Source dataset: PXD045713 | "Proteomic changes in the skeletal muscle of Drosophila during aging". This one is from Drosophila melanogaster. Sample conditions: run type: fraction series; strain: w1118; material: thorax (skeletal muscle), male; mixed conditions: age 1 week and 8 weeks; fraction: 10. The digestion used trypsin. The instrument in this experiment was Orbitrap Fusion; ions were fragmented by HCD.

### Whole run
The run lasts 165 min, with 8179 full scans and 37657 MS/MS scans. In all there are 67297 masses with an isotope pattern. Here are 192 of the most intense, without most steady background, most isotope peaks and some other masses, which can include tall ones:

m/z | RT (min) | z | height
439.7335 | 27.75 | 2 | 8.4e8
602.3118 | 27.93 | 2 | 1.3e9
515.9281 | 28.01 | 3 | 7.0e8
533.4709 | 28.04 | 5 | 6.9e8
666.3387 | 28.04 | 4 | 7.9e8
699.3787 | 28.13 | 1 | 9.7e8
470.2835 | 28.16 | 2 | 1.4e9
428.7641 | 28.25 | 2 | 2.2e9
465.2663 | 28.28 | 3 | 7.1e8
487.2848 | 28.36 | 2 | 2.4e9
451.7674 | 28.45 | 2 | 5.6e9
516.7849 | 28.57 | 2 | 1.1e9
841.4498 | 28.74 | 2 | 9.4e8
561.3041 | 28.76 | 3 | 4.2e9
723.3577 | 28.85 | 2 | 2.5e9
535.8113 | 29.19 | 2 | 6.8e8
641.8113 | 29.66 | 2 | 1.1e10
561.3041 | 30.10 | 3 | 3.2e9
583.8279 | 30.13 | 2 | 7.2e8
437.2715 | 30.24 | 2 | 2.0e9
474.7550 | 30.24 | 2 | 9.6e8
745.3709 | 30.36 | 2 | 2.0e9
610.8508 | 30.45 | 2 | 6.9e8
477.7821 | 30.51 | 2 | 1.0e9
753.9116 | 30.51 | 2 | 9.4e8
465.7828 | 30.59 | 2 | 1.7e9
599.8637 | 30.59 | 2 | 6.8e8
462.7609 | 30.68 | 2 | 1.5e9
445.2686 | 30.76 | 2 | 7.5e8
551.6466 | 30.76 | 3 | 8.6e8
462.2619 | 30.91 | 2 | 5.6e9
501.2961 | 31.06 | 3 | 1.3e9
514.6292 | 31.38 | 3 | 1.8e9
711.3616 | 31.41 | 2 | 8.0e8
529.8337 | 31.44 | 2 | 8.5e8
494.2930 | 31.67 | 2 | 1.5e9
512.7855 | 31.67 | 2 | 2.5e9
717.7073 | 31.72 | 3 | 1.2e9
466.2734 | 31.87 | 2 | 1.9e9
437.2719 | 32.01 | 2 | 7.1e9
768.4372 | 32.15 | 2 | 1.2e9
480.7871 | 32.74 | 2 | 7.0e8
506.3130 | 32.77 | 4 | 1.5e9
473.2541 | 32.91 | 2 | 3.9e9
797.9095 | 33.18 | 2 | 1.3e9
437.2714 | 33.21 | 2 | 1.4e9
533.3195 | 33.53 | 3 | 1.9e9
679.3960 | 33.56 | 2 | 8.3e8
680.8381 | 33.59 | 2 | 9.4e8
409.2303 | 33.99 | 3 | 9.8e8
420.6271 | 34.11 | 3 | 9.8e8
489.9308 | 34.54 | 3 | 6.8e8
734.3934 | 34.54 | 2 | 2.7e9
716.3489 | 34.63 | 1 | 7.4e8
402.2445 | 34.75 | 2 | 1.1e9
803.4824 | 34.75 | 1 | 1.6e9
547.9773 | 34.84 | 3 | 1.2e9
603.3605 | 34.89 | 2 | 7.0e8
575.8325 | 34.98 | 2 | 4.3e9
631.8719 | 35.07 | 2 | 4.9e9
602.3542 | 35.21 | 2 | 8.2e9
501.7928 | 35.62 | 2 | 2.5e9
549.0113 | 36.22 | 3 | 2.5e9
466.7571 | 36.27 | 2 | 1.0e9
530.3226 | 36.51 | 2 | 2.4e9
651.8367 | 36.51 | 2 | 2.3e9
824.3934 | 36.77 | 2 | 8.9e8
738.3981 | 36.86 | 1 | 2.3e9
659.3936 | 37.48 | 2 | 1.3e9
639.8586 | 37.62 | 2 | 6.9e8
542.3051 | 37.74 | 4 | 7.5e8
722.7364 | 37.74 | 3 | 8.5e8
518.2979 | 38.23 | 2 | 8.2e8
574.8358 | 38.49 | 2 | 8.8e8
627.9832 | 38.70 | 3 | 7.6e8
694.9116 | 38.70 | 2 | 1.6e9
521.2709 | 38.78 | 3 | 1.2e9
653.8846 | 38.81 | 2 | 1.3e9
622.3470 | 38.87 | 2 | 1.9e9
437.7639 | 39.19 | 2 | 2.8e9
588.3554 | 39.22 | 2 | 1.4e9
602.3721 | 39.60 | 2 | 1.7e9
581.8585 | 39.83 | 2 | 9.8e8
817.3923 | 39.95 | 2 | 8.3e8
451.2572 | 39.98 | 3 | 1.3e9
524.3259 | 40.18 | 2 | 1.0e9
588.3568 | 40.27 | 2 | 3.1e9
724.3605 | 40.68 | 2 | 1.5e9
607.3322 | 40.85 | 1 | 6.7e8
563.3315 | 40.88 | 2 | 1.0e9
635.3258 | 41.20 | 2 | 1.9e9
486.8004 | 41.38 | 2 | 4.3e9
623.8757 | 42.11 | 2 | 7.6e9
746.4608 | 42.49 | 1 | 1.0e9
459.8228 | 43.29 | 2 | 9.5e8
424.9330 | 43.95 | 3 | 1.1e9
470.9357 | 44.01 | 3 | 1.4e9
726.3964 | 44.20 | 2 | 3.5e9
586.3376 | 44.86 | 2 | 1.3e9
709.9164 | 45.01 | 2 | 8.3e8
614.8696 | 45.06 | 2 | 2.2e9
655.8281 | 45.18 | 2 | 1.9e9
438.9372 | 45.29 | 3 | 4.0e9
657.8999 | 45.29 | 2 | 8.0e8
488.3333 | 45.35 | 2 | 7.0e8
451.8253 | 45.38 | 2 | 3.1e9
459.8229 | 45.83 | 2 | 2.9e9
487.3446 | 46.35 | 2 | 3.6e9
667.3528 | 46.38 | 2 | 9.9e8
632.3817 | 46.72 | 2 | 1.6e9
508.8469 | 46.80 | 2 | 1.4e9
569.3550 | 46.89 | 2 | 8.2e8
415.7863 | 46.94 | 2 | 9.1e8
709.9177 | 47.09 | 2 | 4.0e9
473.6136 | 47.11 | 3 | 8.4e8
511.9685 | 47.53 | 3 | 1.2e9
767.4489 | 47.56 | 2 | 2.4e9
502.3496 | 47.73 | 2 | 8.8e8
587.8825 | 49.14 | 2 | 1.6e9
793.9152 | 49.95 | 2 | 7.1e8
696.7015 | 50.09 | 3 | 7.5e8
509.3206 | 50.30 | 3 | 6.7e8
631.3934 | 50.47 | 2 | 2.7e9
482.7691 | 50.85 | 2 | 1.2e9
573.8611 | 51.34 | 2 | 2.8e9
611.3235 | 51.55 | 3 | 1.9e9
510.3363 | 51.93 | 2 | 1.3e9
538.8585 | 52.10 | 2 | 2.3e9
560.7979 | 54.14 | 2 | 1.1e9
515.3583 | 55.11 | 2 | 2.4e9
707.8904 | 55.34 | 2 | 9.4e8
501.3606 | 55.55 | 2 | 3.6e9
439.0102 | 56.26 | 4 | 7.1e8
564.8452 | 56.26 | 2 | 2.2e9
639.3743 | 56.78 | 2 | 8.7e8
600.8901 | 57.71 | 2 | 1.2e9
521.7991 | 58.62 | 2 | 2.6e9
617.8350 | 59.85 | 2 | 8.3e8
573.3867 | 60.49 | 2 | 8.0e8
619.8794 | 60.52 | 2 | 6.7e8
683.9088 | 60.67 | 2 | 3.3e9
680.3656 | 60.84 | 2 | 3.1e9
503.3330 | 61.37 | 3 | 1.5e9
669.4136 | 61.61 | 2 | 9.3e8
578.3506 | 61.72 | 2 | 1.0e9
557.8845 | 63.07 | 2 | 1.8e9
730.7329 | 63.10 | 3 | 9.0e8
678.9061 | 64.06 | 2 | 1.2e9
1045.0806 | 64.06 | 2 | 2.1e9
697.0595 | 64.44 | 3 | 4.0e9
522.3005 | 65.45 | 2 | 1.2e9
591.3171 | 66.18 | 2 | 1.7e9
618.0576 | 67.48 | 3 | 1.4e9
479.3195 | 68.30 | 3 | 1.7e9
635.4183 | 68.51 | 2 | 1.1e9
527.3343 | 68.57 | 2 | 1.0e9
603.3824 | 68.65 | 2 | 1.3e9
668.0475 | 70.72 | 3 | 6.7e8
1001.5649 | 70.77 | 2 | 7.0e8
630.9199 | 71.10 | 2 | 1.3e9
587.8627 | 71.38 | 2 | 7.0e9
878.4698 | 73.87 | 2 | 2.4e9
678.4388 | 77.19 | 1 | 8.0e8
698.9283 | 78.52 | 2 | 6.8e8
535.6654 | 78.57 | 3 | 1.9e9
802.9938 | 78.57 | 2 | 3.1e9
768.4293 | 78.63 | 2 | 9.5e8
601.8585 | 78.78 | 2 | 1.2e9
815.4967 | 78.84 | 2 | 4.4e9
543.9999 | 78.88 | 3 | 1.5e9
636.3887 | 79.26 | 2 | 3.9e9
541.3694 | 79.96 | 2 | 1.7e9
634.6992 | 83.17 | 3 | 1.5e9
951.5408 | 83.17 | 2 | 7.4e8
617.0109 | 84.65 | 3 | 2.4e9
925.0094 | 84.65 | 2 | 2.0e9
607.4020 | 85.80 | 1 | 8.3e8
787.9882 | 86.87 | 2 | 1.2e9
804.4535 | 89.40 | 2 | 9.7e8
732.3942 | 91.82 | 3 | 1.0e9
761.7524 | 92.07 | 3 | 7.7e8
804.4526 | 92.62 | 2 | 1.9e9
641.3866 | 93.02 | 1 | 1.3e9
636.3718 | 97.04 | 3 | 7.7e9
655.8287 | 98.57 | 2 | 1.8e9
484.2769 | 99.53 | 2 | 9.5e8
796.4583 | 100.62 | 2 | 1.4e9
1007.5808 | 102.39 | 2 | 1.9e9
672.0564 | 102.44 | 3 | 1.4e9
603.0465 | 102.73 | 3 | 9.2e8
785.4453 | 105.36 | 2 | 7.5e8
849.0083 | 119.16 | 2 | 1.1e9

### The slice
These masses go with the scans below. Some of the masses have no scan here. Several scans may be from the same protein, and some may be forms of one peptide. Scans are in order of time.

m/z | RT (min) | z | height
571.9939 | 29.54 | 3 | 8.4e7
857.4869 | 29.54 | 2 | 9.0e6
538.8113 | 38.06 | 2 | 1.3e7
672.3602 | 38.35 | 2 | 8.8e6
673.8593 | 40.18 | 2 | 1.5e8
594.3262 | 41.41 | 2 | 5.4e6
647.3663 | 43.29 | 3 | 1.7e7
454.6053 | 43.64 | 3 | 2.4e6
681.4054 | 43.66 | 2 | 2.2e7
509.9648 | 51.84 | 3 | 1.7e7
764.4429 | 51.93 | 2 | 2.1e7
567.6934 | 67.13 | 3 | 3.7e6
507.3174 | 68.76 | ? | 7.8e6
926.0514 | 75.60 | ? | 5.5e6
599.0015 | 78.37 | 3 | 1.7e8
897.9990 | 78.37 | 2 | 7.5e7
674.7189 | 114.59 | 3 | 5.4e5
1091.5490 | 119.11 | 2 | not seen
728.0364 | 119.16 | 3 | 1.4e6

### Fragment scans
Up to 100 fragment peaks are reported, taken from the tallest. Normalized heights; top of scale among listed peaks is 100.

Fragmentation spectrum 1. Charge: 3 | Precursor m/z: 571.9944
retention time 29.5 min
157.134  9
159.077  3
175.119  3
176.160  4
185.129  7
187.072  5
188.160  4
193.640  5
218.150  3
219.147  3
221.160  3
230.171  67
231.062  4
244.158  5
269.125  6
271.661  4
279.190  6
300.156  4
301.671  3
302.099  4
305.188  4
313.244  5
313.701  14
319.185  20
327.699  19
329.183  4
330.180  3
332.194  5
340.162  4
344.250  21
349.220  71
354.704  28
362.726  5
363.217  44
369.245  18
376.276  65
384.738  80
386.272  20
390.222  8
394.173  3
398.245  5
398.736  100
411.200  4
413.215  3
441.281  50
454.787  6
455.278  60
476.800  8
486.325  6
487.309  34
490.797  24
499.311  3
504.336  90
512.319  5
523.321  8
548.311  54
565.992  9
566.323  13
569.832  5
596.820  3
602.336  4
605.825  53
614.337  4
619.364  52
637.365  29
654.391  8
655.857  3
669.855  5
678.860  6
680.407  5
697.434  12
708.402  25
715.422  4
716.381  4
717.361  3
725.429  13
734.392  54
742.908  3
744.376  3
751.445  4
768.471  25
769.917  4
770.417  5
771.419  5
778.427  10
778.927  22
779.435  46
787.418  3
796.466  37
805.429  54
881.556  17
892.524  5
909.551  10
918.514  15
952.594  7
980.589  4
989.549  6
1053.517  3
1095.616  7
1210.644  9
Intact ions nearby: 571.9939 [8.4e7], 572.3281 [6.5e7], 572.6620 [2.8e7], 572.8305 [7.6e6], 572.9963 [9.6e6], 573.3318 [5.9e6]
Labelled peaks:
  376.276 y1
  504.336 y2
  619.364 y3
  734.392 y4
  805.429 y5
  918.514 y6
  989.549 y7
  386.272 b1
  193.640 b1++
  654.391 b4
  327.699 b4++
  725.429 b5
  363.217 b5++
  796.466 b6
  398.736 b6++
  909.551 b7
  455.278 b7++
  980.589 b8
  490.797 b8++
  1095.616 b9
  548.311 b9++
  1210.644 b10
  605.825 b10++
  669.855 b11++
  486.325 y2-H2O
  487.309 y2-NH3
  244.158 y2-NH3++
  602.336 y3-NH3
  301.671 y3-NH3++
  716.381 y4-H2O
  717.361 y4-NH3
  787.418 y5-H2O
  655.857 y11-H2O++
  523.321 b3-NH3
  637.365 b4-NH3
  319.185 b4-NH3++
  708.402 b5-NH3
  354.704 b5-NH3++
  779.435 b6-NH3
  390.222 b6-NH3++
  892.524 b7-NH3
  596.820 b10-H2O++
  697.434 a5
  768.471 a6
  881.556 a7
  952.594 a8
  565.992 parent-H2O+++
  566.323 parent-NH3+++
  157.134 internal-AL-CO
  159.077 internal-AD-CO
  185.129 internal-AL
  187.072 internal-AD
  231.062 internal-DD
  269.125 internal-PGN
  300.156 internal-LAD
  302.099 internal-ADD
  340.162 internal-PGNA
  411.200 internal-PGNAA
  230.171 tag ion
Rank 1: [+229.1629]-RPGNAALADDQK[+229.1629] [99%]

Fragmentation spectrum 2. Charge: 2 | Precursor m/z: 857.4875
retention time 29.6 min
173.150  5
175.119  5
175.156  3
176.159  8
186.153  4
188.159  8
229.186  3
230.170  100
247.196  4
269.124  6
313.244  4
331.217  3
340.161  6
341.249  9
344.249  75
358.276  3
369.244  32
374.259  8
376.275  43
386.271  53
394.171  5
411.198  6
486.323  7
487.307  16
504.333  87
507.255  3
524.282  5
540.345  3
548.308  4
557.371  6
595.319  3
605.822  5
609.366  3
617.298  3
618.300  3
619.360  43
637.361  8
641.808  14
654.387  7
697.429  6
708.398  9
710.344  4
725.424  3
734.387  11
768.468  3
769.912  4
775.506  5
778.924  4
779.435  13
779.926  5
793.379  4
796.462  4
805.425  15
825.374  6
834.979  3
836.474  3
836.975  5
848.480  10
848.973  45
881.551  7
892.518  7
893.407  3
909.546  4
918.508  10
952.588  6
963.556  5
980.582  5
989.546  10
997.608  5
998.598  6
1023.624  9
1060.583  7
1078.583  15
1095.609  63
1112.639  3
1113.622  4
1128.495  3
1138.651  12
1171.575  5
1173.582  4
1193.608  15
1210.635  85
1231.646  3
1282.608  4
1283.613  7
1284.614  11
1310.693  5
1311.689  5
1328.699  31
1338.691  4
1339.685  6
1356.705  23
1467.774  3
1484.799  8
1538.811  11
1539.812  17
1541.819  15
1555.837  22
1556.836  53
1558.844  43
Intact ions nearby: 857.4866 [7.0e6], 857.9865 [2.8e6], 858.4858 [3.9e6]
The same neutral mass as scan 1, in a different charge state and at about the same time. The peaks in common include that scan's b10++, y1, y2, y3, y4, y5, y6 and y7.
Labelled peaks:
  376.275 y1
  504.333 y2
  619.360 y3
  734.387 y4
  805.425 y5
  918.508 y6
  989.546 y7
  1060.583 y8
  1231.646 y10
  1328.699 y11
  386.271 b1
  540.345 b3
  654.387 b4
  725.424 b5
  796.462 b6
  909.546 b7
  980.582 b8
  1095.609 b9
  548.308 b9++
  1210.635 b10
  605.822 b10++
  1338.691 b11
  486.323 y2-H2O
  487.307 y2-NH3
  1310.693 y11-H2O
  637.361 b4-NH3
  708.398 b5-NH3
  779.435 b6-NH3
  892.518 b7-NH3
  963.556 b8-NH3
  1078.583 b9-NH3
  1193.608 b10-NH3
  358.276 a1
  697.429 a5
  768.468 a6
  881.551 a7
  952.588 a8
  848.480 parent-H2O++
  848.973 parent-NH3++
  269.124 internal-PGN
  340.161 internal-PGNA
  411.198 internal-PGNAA
  524.282 internal-PGNAAL
  230.170 tag ion
  1311.689 y11-H2O isotope
  1339.685 b11 isotope
Rank 1: [+229.1629]-RPGNAALADDQK[+229.1629] [99%]

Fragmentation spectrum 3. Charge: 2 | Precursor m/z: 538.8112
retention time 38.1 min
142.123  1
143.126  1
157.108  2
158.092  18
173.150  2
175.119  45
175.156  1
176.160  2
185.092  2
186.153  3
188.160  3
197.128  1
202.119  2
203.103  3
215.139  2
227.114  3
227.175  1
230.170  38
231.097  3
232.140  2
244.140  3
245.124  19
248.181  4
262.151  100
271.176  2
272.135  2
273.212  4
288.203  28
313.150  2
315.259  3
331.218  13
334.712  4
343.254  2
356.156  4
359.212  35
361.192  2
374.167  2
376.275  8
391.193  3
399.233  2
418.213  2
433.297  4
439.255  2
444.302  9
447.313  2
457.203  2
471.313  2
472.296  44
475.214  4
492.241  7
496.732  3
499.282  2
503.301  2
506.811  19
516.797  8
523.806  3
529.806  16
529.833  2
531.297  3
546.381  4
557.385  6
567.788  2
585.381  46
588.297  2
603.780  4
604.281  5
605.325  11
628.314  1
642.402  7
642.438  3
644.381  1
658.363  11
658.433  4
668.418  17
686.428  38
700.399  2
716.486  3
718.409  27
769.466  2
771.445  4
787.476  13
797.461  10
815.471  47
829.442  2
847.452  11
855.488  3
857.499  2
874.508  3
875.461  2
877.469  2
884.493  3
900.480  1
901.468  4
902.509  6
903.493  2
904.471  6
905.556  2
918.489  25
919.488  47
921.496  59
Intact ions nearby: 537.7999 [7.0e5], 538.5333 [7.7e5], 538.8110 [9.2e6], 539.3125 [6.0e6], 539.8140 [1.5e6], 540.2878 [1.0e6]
Labelled peaks:
  175.119 y1
  262.151 y2
  391.193 y3
  492.241 y4
  605.325 y5
  718.409 y6
  359.212 b1
  472.296 b2
  585.381 b3
  686.428 b4
  815.471 b5
  902.509 b6
  157.108 y1-H2O
  158.092 y1-NH3
  244.140 y2-H2O
  245.124 y2-NH3
  374.167 y3-NH3
  475.214 y4-NH3
  588.297 y5-NH3
  700.399 y6-H2O
  668.418 b4-H2O
  797.461 b5-H2O
  884.493 b6-H2O
  331.218 a1
  444.302 a2
  557.385 a3
  658.433 a4
  787.476 a5
  874.508 a6
  529.806 parent-H2O++
  197.128 internal-LT-H2O
  203.103 internal-TE-CO
  215.139 internal-LT
  227.175 internal-LL
  231.097 internal-TE
  230.170 tag ion
Rank 1: [+229.1629]-ELLTESR [99%]

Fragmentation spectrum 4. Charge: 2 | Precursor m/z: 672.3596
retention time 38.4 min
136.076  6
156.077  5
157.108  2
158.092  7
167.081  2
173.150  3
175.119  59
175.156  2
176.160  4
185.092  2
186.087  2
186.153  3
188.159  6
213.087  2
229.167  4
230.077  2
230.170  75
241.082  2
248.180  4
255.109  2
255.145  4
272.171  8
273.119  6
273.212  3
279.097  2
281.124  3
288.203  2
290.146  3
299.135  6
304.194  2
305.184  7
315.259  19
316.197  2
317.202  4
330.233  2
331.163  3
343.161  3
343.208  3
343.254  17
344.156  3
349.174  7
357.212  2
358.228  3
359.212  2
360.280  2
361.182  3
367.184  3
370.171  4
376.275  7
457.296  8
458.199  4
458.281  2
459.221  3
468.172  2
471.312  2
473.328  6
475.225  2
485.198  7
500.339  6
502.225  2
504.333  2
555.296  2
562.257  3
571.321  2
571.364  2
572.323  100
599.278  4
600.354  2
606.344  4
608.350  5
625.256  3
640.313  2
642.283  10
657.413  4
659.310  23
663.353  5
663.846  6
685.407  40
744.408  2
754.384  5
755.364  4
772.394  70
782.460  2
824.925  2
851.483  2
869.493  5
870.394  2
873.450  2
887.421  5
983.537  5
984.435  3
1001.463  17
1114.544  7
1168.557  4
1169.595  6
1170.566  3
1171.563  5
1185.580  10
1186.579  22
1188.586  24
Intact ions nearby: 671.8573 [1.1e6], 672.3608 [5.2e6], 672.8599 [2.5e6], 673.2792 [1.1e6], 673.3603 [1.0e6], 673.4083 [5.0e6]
Labelled peaks:
  175.119 y1
  290.146 y2
  361.182 y3
  475.225 y4
  562.257 y5
  659.310 y6
  772.394 y7
  887.421 y8
  1001.463 y9
  343.254 b1
  457.296 b2
  572.323 b3
  685.407 b4
  782.460 b5
  869.493 b6
  983.537 b7
  1169.595 b9
  157.108 y1-H2O
  158.092 y1-NH3
  273.119 y2-NH3
  344.156 y3-NH3
  458.199 y4-NH3
  642.283 y6-NH3
  754.384 y7-H2O
  755.364 y7-NH3
  870.394 y8-NH3
  984.435 y9-NH3
  555.296 b3-NH3
  851.483 b6-H2O
  315.259 a1
  657.413 a4
  663.353 parent-H2O++
  663.846 parent-NH3++
  167.081 internal-PS-H2O
  185.092 internal-PS
  186.087 internal-NA
  230.077 internal-ND
  281.124 internal-PSN-H2O
  299.135 internal-PSN
  343.161 internal-NDL
  370.171 internal-PSNA
  485.198 internal-PSNAD
  230.170 tag ion
Rank 1: [+229.1629]-INDLPSNADR [99%]

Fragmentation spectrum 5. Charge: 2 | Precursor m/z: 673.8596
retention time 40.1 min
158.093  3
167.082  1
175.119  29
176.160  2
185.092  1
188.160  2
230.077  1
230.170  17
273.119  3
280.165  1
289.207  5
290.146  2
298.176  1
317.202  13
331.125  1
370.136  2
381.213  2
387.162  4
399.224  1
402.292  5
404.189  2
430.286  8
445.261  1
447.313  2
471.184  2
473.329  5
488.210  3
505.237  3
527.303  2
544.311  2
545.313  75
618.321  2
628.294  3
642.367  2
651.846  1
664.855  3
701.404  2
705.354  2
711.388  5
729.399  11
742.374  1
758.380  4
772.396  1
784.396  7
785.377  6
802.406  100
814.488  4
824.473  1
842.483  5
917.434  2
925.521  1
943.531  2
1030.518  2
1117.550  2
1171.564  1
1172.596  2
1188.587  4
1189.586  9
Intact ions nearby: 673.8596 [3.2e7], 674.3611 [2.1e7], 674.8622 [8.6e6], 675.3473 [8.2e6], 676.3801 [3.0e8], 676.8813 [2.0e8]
Labelled peaks:
  175.119 y1
  290.146 y2
  404.189 y3
  505.237 y4
  618.321 y5
  705.354 y6
  802.406 y7
  917.434 y8
  1030.518 y9
  317.202 b1
  430.286 b2
  545.313 b3
  642.367 b4
  729.399 b5
  842.483 b6
  943.531 b7
  1172.596 b9
  158.093 y1-NH3
  273.119 y2-NH3
  387.162 y3-NH3
  488.210 y4-NH3
  784.396 y7-H2O
  785.377 y7-NH3
  527.303 b3-H2O
  711.388 b5-H2O
  824.473 b6-H2O
  925.521 b7-H2O
  289.207 a1
  402.292 a2
  701.404 a5
  814.488 a6
  664.855 parent-H2O++
  167.082 internal-PS-H2O
  185.092 internal-PS
  230.077 internal-ND
  280.165 internal-PSL-H2O
  298.176 internal-PSL
  331.125 internal-TND
  399.224 internal-PSLT
  628.294 internal-PSLTND
  230.170 tag ion
Rank 1: [+229.1629]-SLDPSLTNDR [99%]

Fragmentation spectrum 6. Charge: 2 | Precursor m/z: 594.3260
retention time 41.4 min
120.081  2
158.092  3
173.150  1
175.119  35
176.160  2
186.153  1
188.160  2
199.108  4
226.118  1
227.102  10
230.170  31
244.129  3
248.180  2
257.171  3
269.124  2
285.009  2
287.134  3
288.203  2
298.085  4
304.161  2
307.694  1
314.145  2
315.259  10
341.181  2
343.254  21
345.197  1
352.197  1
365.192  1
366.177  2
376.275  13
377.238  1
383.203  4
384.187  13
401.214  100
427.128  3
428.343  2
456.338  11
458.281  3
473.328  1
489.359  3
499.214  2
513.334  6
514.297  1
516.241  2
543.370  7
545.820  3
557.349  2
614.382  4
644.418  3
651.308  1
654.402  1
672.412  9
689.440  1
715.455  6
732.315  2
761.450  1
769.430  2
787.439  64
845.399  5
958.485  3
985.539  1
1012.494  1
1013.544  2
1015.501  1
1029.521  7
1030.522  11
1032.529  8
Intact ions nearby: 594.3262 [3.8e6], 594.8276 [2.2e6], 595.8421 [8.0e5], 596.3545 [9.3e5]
Labelled peaks:
  175.119 y1
  304.161 y2
  401.214 y3
  516.241 y4
  732.315 y6
  845.399 y7
  343.254 b1
  456.338 b2
  543.370 b3
  672.412 b4
  787.439 b5
  158.092 y1-NH3
  287.134 y2-NH3
  383.203 y3-H2O
  384.187 y3-NH3
  499.214 y4-NH3
  654.402 b4-H2O
  769.430 b5-H2O
  315.259 a1
  428.343 a2
  644.418 a4
  199.108 internal-PE-CO
  227.102 internal-PE
  230.170 tag ion
Rank 1: [+229.1629]-LLSEDPER [99%]

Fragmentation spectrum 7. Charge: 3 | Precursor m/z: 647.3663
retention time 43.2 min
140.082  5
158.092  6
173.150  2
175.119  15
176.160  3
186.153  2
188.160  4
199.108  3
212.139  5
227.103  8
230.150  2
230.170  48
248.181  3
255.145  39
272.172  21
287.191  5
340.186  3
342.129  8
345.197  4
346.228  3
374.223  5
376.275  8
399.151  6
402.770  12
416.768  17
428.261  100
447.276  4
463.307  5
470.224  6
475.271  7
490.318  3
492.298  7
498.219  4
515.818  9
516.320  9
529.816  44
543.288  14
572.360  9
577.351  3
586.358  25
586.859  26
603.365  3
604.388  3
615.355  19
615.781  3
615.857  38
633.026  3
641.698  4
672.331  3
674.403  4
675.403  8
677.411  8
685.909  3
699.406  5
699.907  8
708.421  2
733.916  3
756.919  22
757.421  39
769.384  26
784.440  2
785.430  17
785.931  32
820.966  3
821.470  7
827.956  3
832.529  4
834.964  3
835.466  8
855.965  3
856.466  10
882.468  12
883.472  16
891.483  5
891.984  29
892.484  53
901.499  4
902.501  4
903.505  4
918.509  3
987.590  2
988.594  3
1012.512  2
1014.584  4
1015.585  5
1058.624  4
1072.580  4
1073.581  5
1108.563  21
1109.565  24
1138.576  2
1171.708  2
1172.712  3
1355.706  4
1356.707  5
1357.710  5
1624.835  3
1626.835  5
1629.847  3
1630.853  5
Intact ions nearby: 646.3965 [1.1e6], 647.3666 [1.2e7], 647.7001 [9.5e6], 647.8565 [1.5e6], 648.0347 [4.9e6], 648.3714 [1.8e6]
Labelled peaks:
  175.119 y1
  272.172 y2
  428.261 y4
  543.288 y5
  672.331 y6
  769.384 y7
  882.468 y8
  1108.563 y10
  287.191 b1
  374.223 b2
  475.271 b3
  832.529 b4
  416.768 b4++
  1058.624 b6
  529.816 b6++
  1171.708 b7
  586.358 b7++
  699.406 b9++
  756.919 b10++
  785.430 b11++
  834.964 b12++
  158.092 y1-NH3
  255.145 y2-NH3
  577.351 b7-H2O++
  346.228 a2
  447.276 a3
  199.108 internal-PE-CO
  227.103 internal-PE
  340.186 internal-PEL
  342.129 internal-PED
  399.151 internal-PEDG
  498.219 internal-PEDGV
  230.170 tag ion
  586.859 b7++ isotope
  699.907 b9++ isotope
  757.421 b10++ isotope
  785.931 b11++ isotope
  1109.565 y10 isotope
  1172.712 b7 isotope
Rank 1: [+229.1629]-GSTK[+229.1629]PELPEDGVPR [99%]

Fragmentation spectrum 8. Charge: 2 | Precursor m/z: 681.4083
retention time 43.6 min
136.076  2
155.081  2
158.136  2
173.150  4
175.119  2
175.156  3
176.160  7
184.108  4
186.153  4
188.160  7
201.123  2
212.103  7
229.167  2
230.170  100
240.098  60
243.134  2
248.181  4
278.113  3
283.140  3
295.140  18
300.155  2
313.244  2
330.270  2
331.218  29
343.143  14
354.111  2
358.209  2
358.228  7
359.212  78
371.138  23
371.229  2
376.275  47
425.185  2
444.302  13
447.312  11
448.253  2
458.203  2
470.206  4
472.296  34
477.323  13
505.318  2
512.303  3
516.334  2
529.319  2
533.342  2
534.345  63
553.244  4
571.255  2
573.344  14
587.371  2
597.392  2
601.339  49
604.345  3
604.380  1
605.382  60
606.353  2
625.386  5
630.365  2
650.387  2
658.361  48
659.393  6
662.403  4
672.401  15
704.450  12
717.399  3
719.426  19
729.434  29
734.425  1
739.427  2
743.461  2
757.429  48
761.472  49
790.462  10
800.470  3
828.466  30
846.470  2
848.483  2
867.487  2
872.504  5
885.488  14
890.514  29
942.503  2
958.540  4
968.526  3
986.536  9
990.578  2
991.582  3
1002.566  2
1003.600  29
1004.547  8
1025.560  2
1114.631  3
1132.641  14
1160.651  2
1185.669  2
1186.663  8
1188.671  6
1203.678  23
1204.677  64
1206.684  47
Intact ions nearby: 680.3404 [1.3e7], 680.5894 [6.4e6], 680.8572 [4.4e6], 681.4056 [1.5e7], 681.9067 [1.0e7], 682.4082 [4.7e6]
Labelled peaks:
  376.275 y1
  477.323 y2
  534.345 y3
  605.382 y4
  704.450 y5
  761.472 y6
  890.514 y7
  1003.600 y8
  359.212 b1
  472.296 b2
  601.339 b3
  658.361 b4
  757.429 b5
  828.466 b6
  885.488 b7
  986.536 b8
  516.334 y3-H2O
  587.371 y4-H2O
  743.461 y6-H2O
  872.504 y7-H2O
  968.526 b8-H2O
  331.218 a1
  444.302 a2
  573.344 a3
  630.365 a4
  729.434 a5
  800.470 a6
  958.540 a8
  672.401 parent-H2O++
  243.134 internal-LE
  300.155 internal-LEG
  230.170 tag ion
Rank 1: [+229.1629]-ELEGVAGTK[+229.1629] [99%]

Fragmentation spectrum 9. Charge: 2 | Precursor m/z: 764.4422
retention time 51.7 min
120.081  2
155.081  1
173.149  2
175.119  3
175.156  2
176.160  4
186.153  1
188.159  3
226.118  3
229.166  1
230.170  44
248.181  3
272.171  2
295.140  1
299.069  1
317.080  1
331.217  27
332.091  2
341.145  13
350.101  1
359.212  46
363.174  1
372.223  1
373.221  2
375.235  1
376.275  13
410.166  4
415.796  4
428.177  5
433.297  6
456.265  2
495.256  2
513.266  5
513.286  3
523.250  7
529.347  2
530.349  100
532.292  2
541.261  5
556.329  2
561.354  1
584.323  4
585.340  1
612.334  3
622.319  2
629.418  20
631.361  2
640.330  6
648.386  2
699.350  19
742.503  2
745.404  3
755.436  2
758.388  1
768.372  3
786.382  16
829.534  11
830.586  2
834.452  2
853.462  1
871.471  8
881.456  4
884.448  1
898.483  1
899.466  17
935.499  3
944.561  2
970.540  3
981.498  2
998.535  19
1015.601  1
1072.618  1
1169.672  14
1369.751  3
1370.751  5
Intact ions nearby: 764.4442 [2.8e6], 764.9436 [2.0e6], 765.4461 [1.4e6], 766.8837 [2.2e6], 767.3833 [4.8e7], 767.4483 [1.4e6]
Labelled peaks:
  376.275 y1
  433.297 y2
  530.349 y3
  629.418 y4
  742.503 y5
  829.534 y6
  944.561 y7
  1015.601 y8
  1072.618 y9
  1169.672 y10
  585.340 y10++
  359.212 b1
  456.265 b2
  513.286 b3
  584.323 b4
  699.350 b5
  786.382 b6
  899.466 b7
  998.535 b8
  768.372 b6-H2O
  881.456 b7-H2O
  331.217 a1
  556.329 a4
  758.388 a6
  871.471 a7
  970.540 a8
  755.436 parent-H2O++
  155.081 internal-PG
  226.118 internal-PGA
  341.145 internal-PGAD
  428.177 internal-PGADS
  541.261 internal-PGADSI
  230.170 tag ion
Rank 1: [+229.1629]-EPGADSIVPGK[+229.1629] [99%]

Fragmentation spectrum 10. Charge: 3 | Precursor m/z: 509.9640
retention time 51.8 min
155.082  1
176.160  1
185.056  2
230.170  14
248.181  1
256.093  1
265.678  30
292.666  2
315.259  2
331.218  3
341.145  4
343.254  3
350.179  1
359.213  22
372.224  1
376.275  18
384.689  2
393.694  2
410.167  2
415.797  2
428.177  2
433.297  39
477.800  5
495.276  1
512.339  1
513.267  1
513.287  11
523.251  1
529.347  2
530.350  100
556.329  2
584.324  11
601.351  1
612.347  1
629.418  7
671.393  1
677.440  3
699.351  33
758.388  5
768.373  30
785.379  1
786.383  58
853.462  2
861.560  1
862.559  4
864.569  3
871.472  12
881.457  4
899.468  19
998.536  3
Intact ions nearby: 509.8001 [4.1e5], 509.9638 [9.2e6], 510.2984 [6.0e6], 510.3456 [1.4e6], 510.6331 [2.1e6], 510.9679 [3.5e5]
Same neutral mass as scan 9, at another charge and at about the same time. The peaks in common include scan 9's b5, b6, b7, b8, y1, y2, y3 and y4.
Labelled peaks:
  376.275 y1
  433.297 y2
  530.350 y3
  265.678 y3++
  629.418 y4
  359.213 b1
  513.287 b3
  584.324 b4
  699.351 b5
  786.383 b6
  899.468 b7
  998.536 b8
  512.339 y3-H2O
  495.276 b3-H2O
  768.373 b6-H2O
  881.457 b7-H2O
  331.218 a1
  556.329 a4
  758.388 a6
  871.472 a7
  155.082 internal-PG
  341.145 internal-PGAD
  428.177 internal-PGADS
  230.170 tag ion
Rank 1: [+229.1629]-EPGADSIVPGK[+229.1629] [99%]

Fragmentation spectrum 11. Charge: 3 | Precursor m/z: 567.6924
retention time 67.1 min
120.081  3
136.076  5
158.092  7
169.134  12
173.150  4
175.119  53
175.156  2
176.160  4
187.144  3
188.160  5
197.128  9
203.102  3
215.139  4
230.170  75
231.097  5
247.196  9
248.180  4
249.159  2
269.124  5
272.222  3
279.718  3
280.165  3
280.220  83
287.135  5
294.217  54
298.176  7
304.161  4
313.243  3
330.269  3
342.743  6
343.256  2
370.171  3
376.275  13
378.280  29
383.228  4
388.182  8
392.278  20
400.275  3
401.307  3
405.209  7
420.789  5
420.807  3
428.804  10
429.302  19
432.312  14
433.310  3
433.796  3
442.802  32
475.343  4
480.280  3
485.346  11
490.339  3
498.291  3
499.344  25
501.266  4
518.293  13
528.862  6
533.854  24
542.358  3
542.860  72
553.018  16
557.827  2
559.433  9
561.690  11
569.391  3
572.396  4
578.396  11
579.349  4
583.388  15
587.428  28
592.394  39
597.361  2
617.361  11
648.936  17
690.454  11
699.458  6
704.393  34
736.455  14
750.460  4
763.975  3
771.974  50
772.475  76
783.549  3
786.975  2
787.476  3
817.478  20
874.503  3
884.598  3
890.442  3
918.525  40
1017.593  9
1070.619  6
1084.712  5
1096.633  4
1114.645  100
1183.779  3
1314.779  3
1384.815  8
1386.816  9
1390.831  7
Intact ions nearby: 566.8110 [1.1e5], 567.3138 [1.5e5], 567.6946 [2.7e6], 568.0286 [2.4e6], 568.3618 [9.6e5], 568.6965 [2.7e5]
Labelled peaks:
  175.119 y1
  304.161 y2
  405.209 y3
  518.293 y4
  617.361 y5
  704.393 y6
  817.478 y7
  918.525 y8
  1017.593 y9
  1114.645 y10
  557.827 y10++
  587.428 b1
  294.217 b1++
  342.743 b2++
  783.549 b3
  392.278 b3++
  884.598 b4
  442.802 b4++
  499.344 b5++
  1084.712 b6
  542.860 b6++
  1183.779 b7
  592.394 b7++
  648.936 b8++
  699.458 b9++
  763.975 b10++
  158.092 y1-NH3
  287.135 y2-NH3
  388.182 y3-NH3
  501.266 y4-NH3
  1096.633 y10-H2O
  433.796 b4-H2O++
  490.339 b5-H2O++
  533.854 b6-H2O++
  583.388 b7-H2O++
  690.454 b9-H2O++
  559.433 a1
  561.690 parent-H2O+++
  169.134 internal-PV-CO
  187.144 internal-TL-CO
  197.128 internal-PV
  203.102 internal-TE-CO
  215.139 internal-TL
  231.097 internal-TE
  280.165 internal-PVT-H2O
  298.176 internal-PVT
  498.291 internal-PVTLS
  597.361 internal-PVTLSV
  230.170 tag ion
Rank 1: [+229.1629]-K[+229.1629]PVTLSVLTER [99%]

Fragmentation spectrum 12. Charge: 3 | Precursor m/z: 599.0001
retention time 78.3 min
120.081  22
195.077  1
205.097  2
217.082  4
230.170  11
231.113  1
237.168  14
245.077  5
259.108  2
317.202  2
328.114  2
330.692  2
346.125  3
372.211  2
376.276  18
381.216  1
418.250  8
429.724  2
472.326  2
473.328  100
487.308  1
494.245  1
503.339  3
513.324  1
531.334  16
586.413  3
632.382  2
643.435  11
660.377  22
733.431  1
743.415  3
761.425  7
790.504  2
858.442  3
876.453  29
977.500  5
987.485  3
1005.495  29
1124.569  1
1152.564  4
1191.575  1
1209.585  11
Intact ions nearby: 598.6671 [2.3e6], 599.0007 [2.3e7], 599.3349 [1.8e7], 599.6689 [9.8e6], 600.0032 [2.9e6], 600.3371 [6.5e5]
Labelled peaks:
  376.276 y1
  473.328 y2
  237.168 y2++
  586.413 y3
  643.435 y4
  790.504 y5
  317.202 b1
  418.250 b2
  531.334 b3
  660.377 b4
  761.425 b5
  876.453 b6
  1005.495 b7
  1152.564 b8
  1209.585 b9
  513.324 b3-H2O
  743.415 b5-H2O
  858.442 b6-H2O
  987.485 b7-H2O
  1191.575 b9-H2O
  503.339 a3
  632.382 a4
  733.431 a5
  977.500 a7
  1124.569 a8
  205.097 internal-FG
  217.082 internal-TD
  245.077 internal-DE
  328.114 internal-ETD-H2O
  346.125 internal-ETD
  120.081 imm F
  230.170 tag ion
Rank 1: [+229.1629]-STIETDEFGLPK[+229.1629] [99%]

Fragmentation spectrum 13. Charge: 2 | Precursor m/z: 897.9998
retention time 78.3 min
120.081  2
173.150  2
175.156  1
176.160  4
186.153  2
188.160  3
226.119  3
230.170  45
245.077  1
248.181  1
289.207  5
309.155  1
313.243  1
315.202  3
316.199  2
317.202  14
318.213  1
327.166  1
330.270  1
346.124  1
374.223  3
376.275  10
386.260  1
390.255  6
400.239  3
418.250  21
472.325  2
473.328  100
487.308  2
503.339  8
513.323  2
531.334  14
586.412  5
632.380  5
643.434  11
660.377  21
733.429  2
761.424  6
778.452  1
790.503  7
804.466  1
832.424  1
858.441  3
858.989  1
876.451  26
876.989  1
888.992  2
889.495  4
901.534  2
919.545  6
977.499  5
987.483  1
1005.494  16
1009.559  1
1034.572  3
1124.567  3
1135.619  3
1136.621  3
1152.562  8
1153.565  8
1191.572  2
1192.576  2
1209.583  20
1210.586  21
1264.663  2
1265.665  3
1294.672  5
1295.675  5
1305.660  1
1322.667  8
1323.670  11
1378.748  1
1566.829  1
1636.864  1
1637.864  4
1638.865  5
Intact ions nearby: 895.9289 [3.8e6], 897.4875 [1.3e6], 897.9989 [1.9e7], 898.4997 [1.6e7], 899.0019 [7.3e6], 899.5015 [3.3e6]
The same neutral mass as scan 12, at another charge and at about the same time. Recurring here: scan 12's b7, b8, b9, y1, y2, y3, y4 and y5.
Labelled peaks:
  376.275 y1
  473.328 y2
  586.412 y3
  643.434 y4
  790.503 y5
  919.545 y6
  1034.572 y7
  1135.619 y8
  1264.663 y9
  317.202 b1
  418.250 b2
  531.334 b3
  660.377 b4
  761.424 b5
  876.451 b6
  1005.494 b7
  1152.562 b8
  1209.583 b9
  1322.667 b10
  901.534 y6-H2O
  400.239 b2-H2O
  513.323 b3-H2O
  858.441 b6-H2O
  987.483 b7-H2O
  1191.572 b9-H2O
  289.207 a1
  390.255 a2
  503.339 a3
  632.380 a4
  733.429 a5
  977.499 a7
  1124.567 a8
  1294.672 a10
  888.992 parent-H2O++
  245.077 internal-DE
  346.124 internal-ETD
  120.081 imm F
  230.170 tag ion
  1136.621 y8 isotope
  1153.565 b8 isotope
  1192.576 b9-H2O isotope
  1210.586 b9 isotope
  1265.665 y9 isotope
  1295.675 a10 isotope
  1323.670 b10 isotope
Rank 1: [+229.1629]-STIETDEFGLPK[+229.1629] [99%]

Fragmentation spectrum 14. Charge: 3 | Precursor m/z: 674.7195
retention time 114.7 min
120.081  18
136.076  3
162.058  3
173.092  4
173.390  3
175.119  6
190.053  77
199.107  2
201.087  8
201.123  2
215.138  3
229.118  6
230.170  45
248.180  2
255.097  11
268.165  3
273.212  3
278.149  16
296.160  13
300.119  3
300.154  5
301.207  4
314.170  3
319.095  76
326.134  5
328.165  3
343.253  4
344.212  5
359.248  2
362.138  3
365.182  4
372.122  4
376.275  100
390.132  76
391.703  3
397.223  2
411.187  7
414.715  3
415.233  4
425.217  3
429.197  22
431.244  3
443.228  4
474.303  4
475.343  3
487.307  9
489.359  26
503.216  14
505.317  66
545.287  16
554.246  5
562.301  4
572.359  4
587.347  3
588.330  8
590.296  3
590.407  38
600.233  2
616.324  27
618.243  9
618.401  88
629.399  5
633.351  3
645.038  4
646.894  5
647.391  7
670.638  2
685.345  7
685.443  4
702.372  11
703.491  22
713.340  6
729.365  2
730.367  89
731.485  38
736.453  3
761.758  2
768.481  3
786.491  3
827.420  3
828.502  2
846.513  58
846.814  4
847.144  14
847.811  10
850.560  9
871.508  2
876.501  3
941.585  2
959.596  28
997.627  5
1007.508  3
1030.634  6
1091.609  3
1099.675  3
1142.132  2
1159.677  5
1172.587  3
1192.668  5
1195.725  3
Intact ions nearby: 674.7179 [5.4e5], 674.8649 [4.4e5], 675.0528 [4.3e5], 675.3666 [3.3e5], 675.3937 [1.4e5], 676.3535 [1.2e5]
Labelled peaks:
  376.275 y1
  489.359 y2
  590.407 y3
  703.491 y4
  850.560 y5
  997.627 y6
  1195.725 y8
  646.894 y9++
  344.212 b1
  431.244 b2
  545.287 b3
  616.324 b4
  730.367 b5
  827.420 b6
  1172.587 b9
  359.248 y1-NH3
  713.340 b5-NH3
  1007.508 b8-H2O
  588.330 a4
  702.372 a5
  278.149 internal-PPT-H2O
  296.160 internal-PPT
  443.228 internal-PPTF
  590.296 internal-PPTFF
  120.081 imm F
  230.170 tag ion
  647.391 y9++ isotope
Rank 1: [+229.1629]-NSNANPPTFFLTLK[+229.1629] [99%]

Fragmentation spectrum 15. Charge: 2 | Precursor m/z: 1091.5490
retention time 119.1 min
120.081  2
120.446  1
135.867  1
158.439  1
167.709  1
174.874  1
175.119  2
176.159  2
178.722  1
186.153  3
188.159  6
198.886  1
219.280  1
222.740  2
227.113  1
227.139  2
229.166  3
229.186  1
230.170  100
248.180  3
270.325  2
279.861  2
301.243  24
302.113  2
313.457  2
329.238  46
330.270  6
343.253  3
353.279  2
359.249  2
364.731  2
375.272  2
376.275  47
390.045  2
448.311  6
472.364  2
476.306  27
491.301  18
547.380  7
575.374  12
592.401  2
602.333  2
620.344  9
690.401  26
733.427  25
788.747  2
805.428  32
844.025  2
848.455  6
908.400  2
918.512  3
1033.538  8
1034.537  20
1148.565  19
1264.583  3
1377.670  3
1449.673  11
Labelled peaks:
  376.275 y1
  491.301 y2
  620.344 y3
  733.427 y4
  848.455 y5
  1034.537 y6
  1264.583 y8
  1377.670 y9
  329.238 b1
  476.306 b2
  575.374 b3
  690.401 b4
  805.428 b5
  918.512 b6
  1033.538 b7
  1148.565 b8
  1449.673 b10
  359.249 y1-NH3
  602.333 y3-H2O
  301.243 a1
  448.311 a2
  547.380 a3
  302.113 internal-DW
  120.081 imm F
  230.170 tag ion
Rank 1: [+229.1629]-VFVDDLDDWDLEDK[+229.1629] [99%]

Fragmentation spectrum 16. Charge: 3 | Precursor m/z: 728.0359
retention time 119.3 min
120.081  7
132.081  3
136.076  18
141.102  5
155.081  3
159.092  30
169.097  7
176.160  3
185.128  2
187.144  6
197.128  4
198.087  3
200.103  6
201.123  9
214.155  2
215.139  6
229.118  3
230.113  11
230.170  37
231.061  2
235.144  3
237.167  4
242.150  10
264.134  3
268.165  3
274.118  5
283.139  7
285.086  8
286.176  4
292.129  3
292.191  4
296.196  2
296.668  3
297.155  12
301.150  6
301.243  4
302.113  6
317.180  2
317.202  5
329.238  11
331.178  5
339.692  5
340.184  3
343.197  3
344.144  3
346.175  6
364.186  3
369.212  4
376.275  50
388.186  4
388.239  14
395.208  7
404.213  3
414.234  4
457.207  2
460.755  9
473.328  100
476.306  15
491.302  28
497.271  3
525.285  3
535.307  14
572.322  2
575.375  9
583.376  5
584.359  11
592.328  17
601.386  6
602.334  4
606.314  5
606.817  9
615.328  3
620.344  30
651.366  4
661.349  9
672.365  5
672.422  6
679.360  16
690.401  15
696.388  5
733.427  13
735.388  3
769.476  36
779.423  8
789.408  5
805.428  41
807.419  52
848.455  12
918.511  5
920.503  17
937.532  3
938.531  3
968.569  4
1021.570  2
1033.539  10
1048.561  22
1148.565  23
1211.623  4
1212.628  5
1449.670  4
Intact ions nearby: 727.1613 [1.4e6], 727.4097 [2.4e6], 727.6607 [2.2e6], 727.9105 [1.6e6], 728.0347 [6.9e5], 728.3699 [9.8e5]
Same neutral mass as scan 15, at another charge and at about the same time. The peaks in common include that scan's b7, b8, b10, y1, y2, y3, y4 and y5.
Labelled peaks:
  376.275 y1
  491.302 y2
  620.344 y3
  733.427 y4
  848.455 y5
  329.238 b1
  476.306 b2
  575.375 b3
  690.401 b4
  805.428 b5
  918.511 b6
  1033.539 b7
  1148.565 b8
  1449.670 b10
  602.334 y3-H2O
  301.243 a1
  344.144 internal-DDL
  120.081 imm F
  159.092 imm W
  230.170 tag ion
Rank 1: [+229.1629]-VFVDDLDDWDLEDK[+229.1629] [99%]

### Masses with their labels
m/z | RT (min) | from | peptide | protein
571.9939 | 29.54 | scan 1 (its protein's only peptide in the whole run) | [+229.1629]-RPGNAALADDQK[+229.1629] | Enoph (rests on one peptide)
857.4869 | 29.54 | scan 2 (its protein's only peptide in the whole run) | [+229.1629]-RPGNAALADDQK[+229.1629] | Enoph (rests on one peptide)
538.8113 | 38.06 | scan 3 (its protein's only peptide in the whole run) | [+229.1629]-ELLTESR | Uncharacterized protein, isoform C (Q7PLP5) (rests on one peptide)
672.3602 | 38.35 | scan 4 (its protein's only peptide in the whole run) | [+229.1629]-INDLPSNADR | numb (rests on one peptide)
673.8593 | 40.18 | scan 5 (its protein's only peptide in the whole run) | [+229.1629]-SLDPSLTNDR | Idgf5 (rests on one peptide)
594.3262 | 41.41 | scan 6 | [+229.1629]-LLSEDPER | RE08455p (Q8MS45)
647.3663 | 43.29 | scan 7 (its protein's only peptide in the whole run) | [+229.1629]-GSTK[+229.1629]PELPEDGVPR | IP16242p (Q29QZ8) (rests on one peptide)
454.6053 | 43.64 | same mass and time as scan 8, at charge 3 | [+229.1629]-ELEGVAGTK[+229.1629] | RE08455p (Q8MS45)
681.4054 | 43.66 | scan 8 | [+229.1629]-ELEGVAGTK[+229.1629] | RE08455p (Q8MS45)
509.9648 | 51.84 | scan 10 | [+229.1629]-EPGADSIVPGK[+229.1629] | Vps60
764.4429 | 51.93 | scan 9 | [+229.1629]-EPGADSIVPGK[+229.1629] | Vps60
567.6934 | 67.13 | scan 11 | [+229.1629]-K[+229.1629]PVTLSVLTER | RE08455p (Q8MS45)
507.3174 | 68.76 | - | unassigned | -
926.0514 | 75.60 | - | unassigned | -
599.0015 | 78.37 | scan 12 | [+229.1629]-STIETDEFGLPK[+229.1629] | Vps60
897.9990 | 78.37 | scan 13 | [+229.1629]-STIETDEFGLPK[+229.1629] | Vps60
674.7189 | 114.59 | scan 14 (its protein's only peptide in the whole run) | [+229.1629]-NSNANPPTFFLTLK[+229.1629] | Mannosyl-oligosaccharide glucosidase (A9UNC0) (rests on one peptide)
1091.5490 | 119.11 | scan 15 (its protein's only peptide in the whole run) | [+229.1629]-VFVDDLDDWDLEDK[+229.1629] | shg (rests on one peptide)
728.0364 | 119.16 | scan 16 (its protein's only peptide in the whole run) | [+229.1629]-VFVDDLDDWDLEDK[+229.1629] | shg (rests on one peptide)

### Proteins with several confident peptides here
- Scans 6, 8 and 11: 3 peptides of RE08455p (CG4752, Q8MS45). These scans cover residues 33-40, 154-162 and 1192-1202 of its 1294 residues.
- Scans 9, 10, 12 and 13: 2 peptides of Charged multivesicular body protein 5 (Vps60, Q9VVI9). These scans cover residues 196-218 of its 226 residues.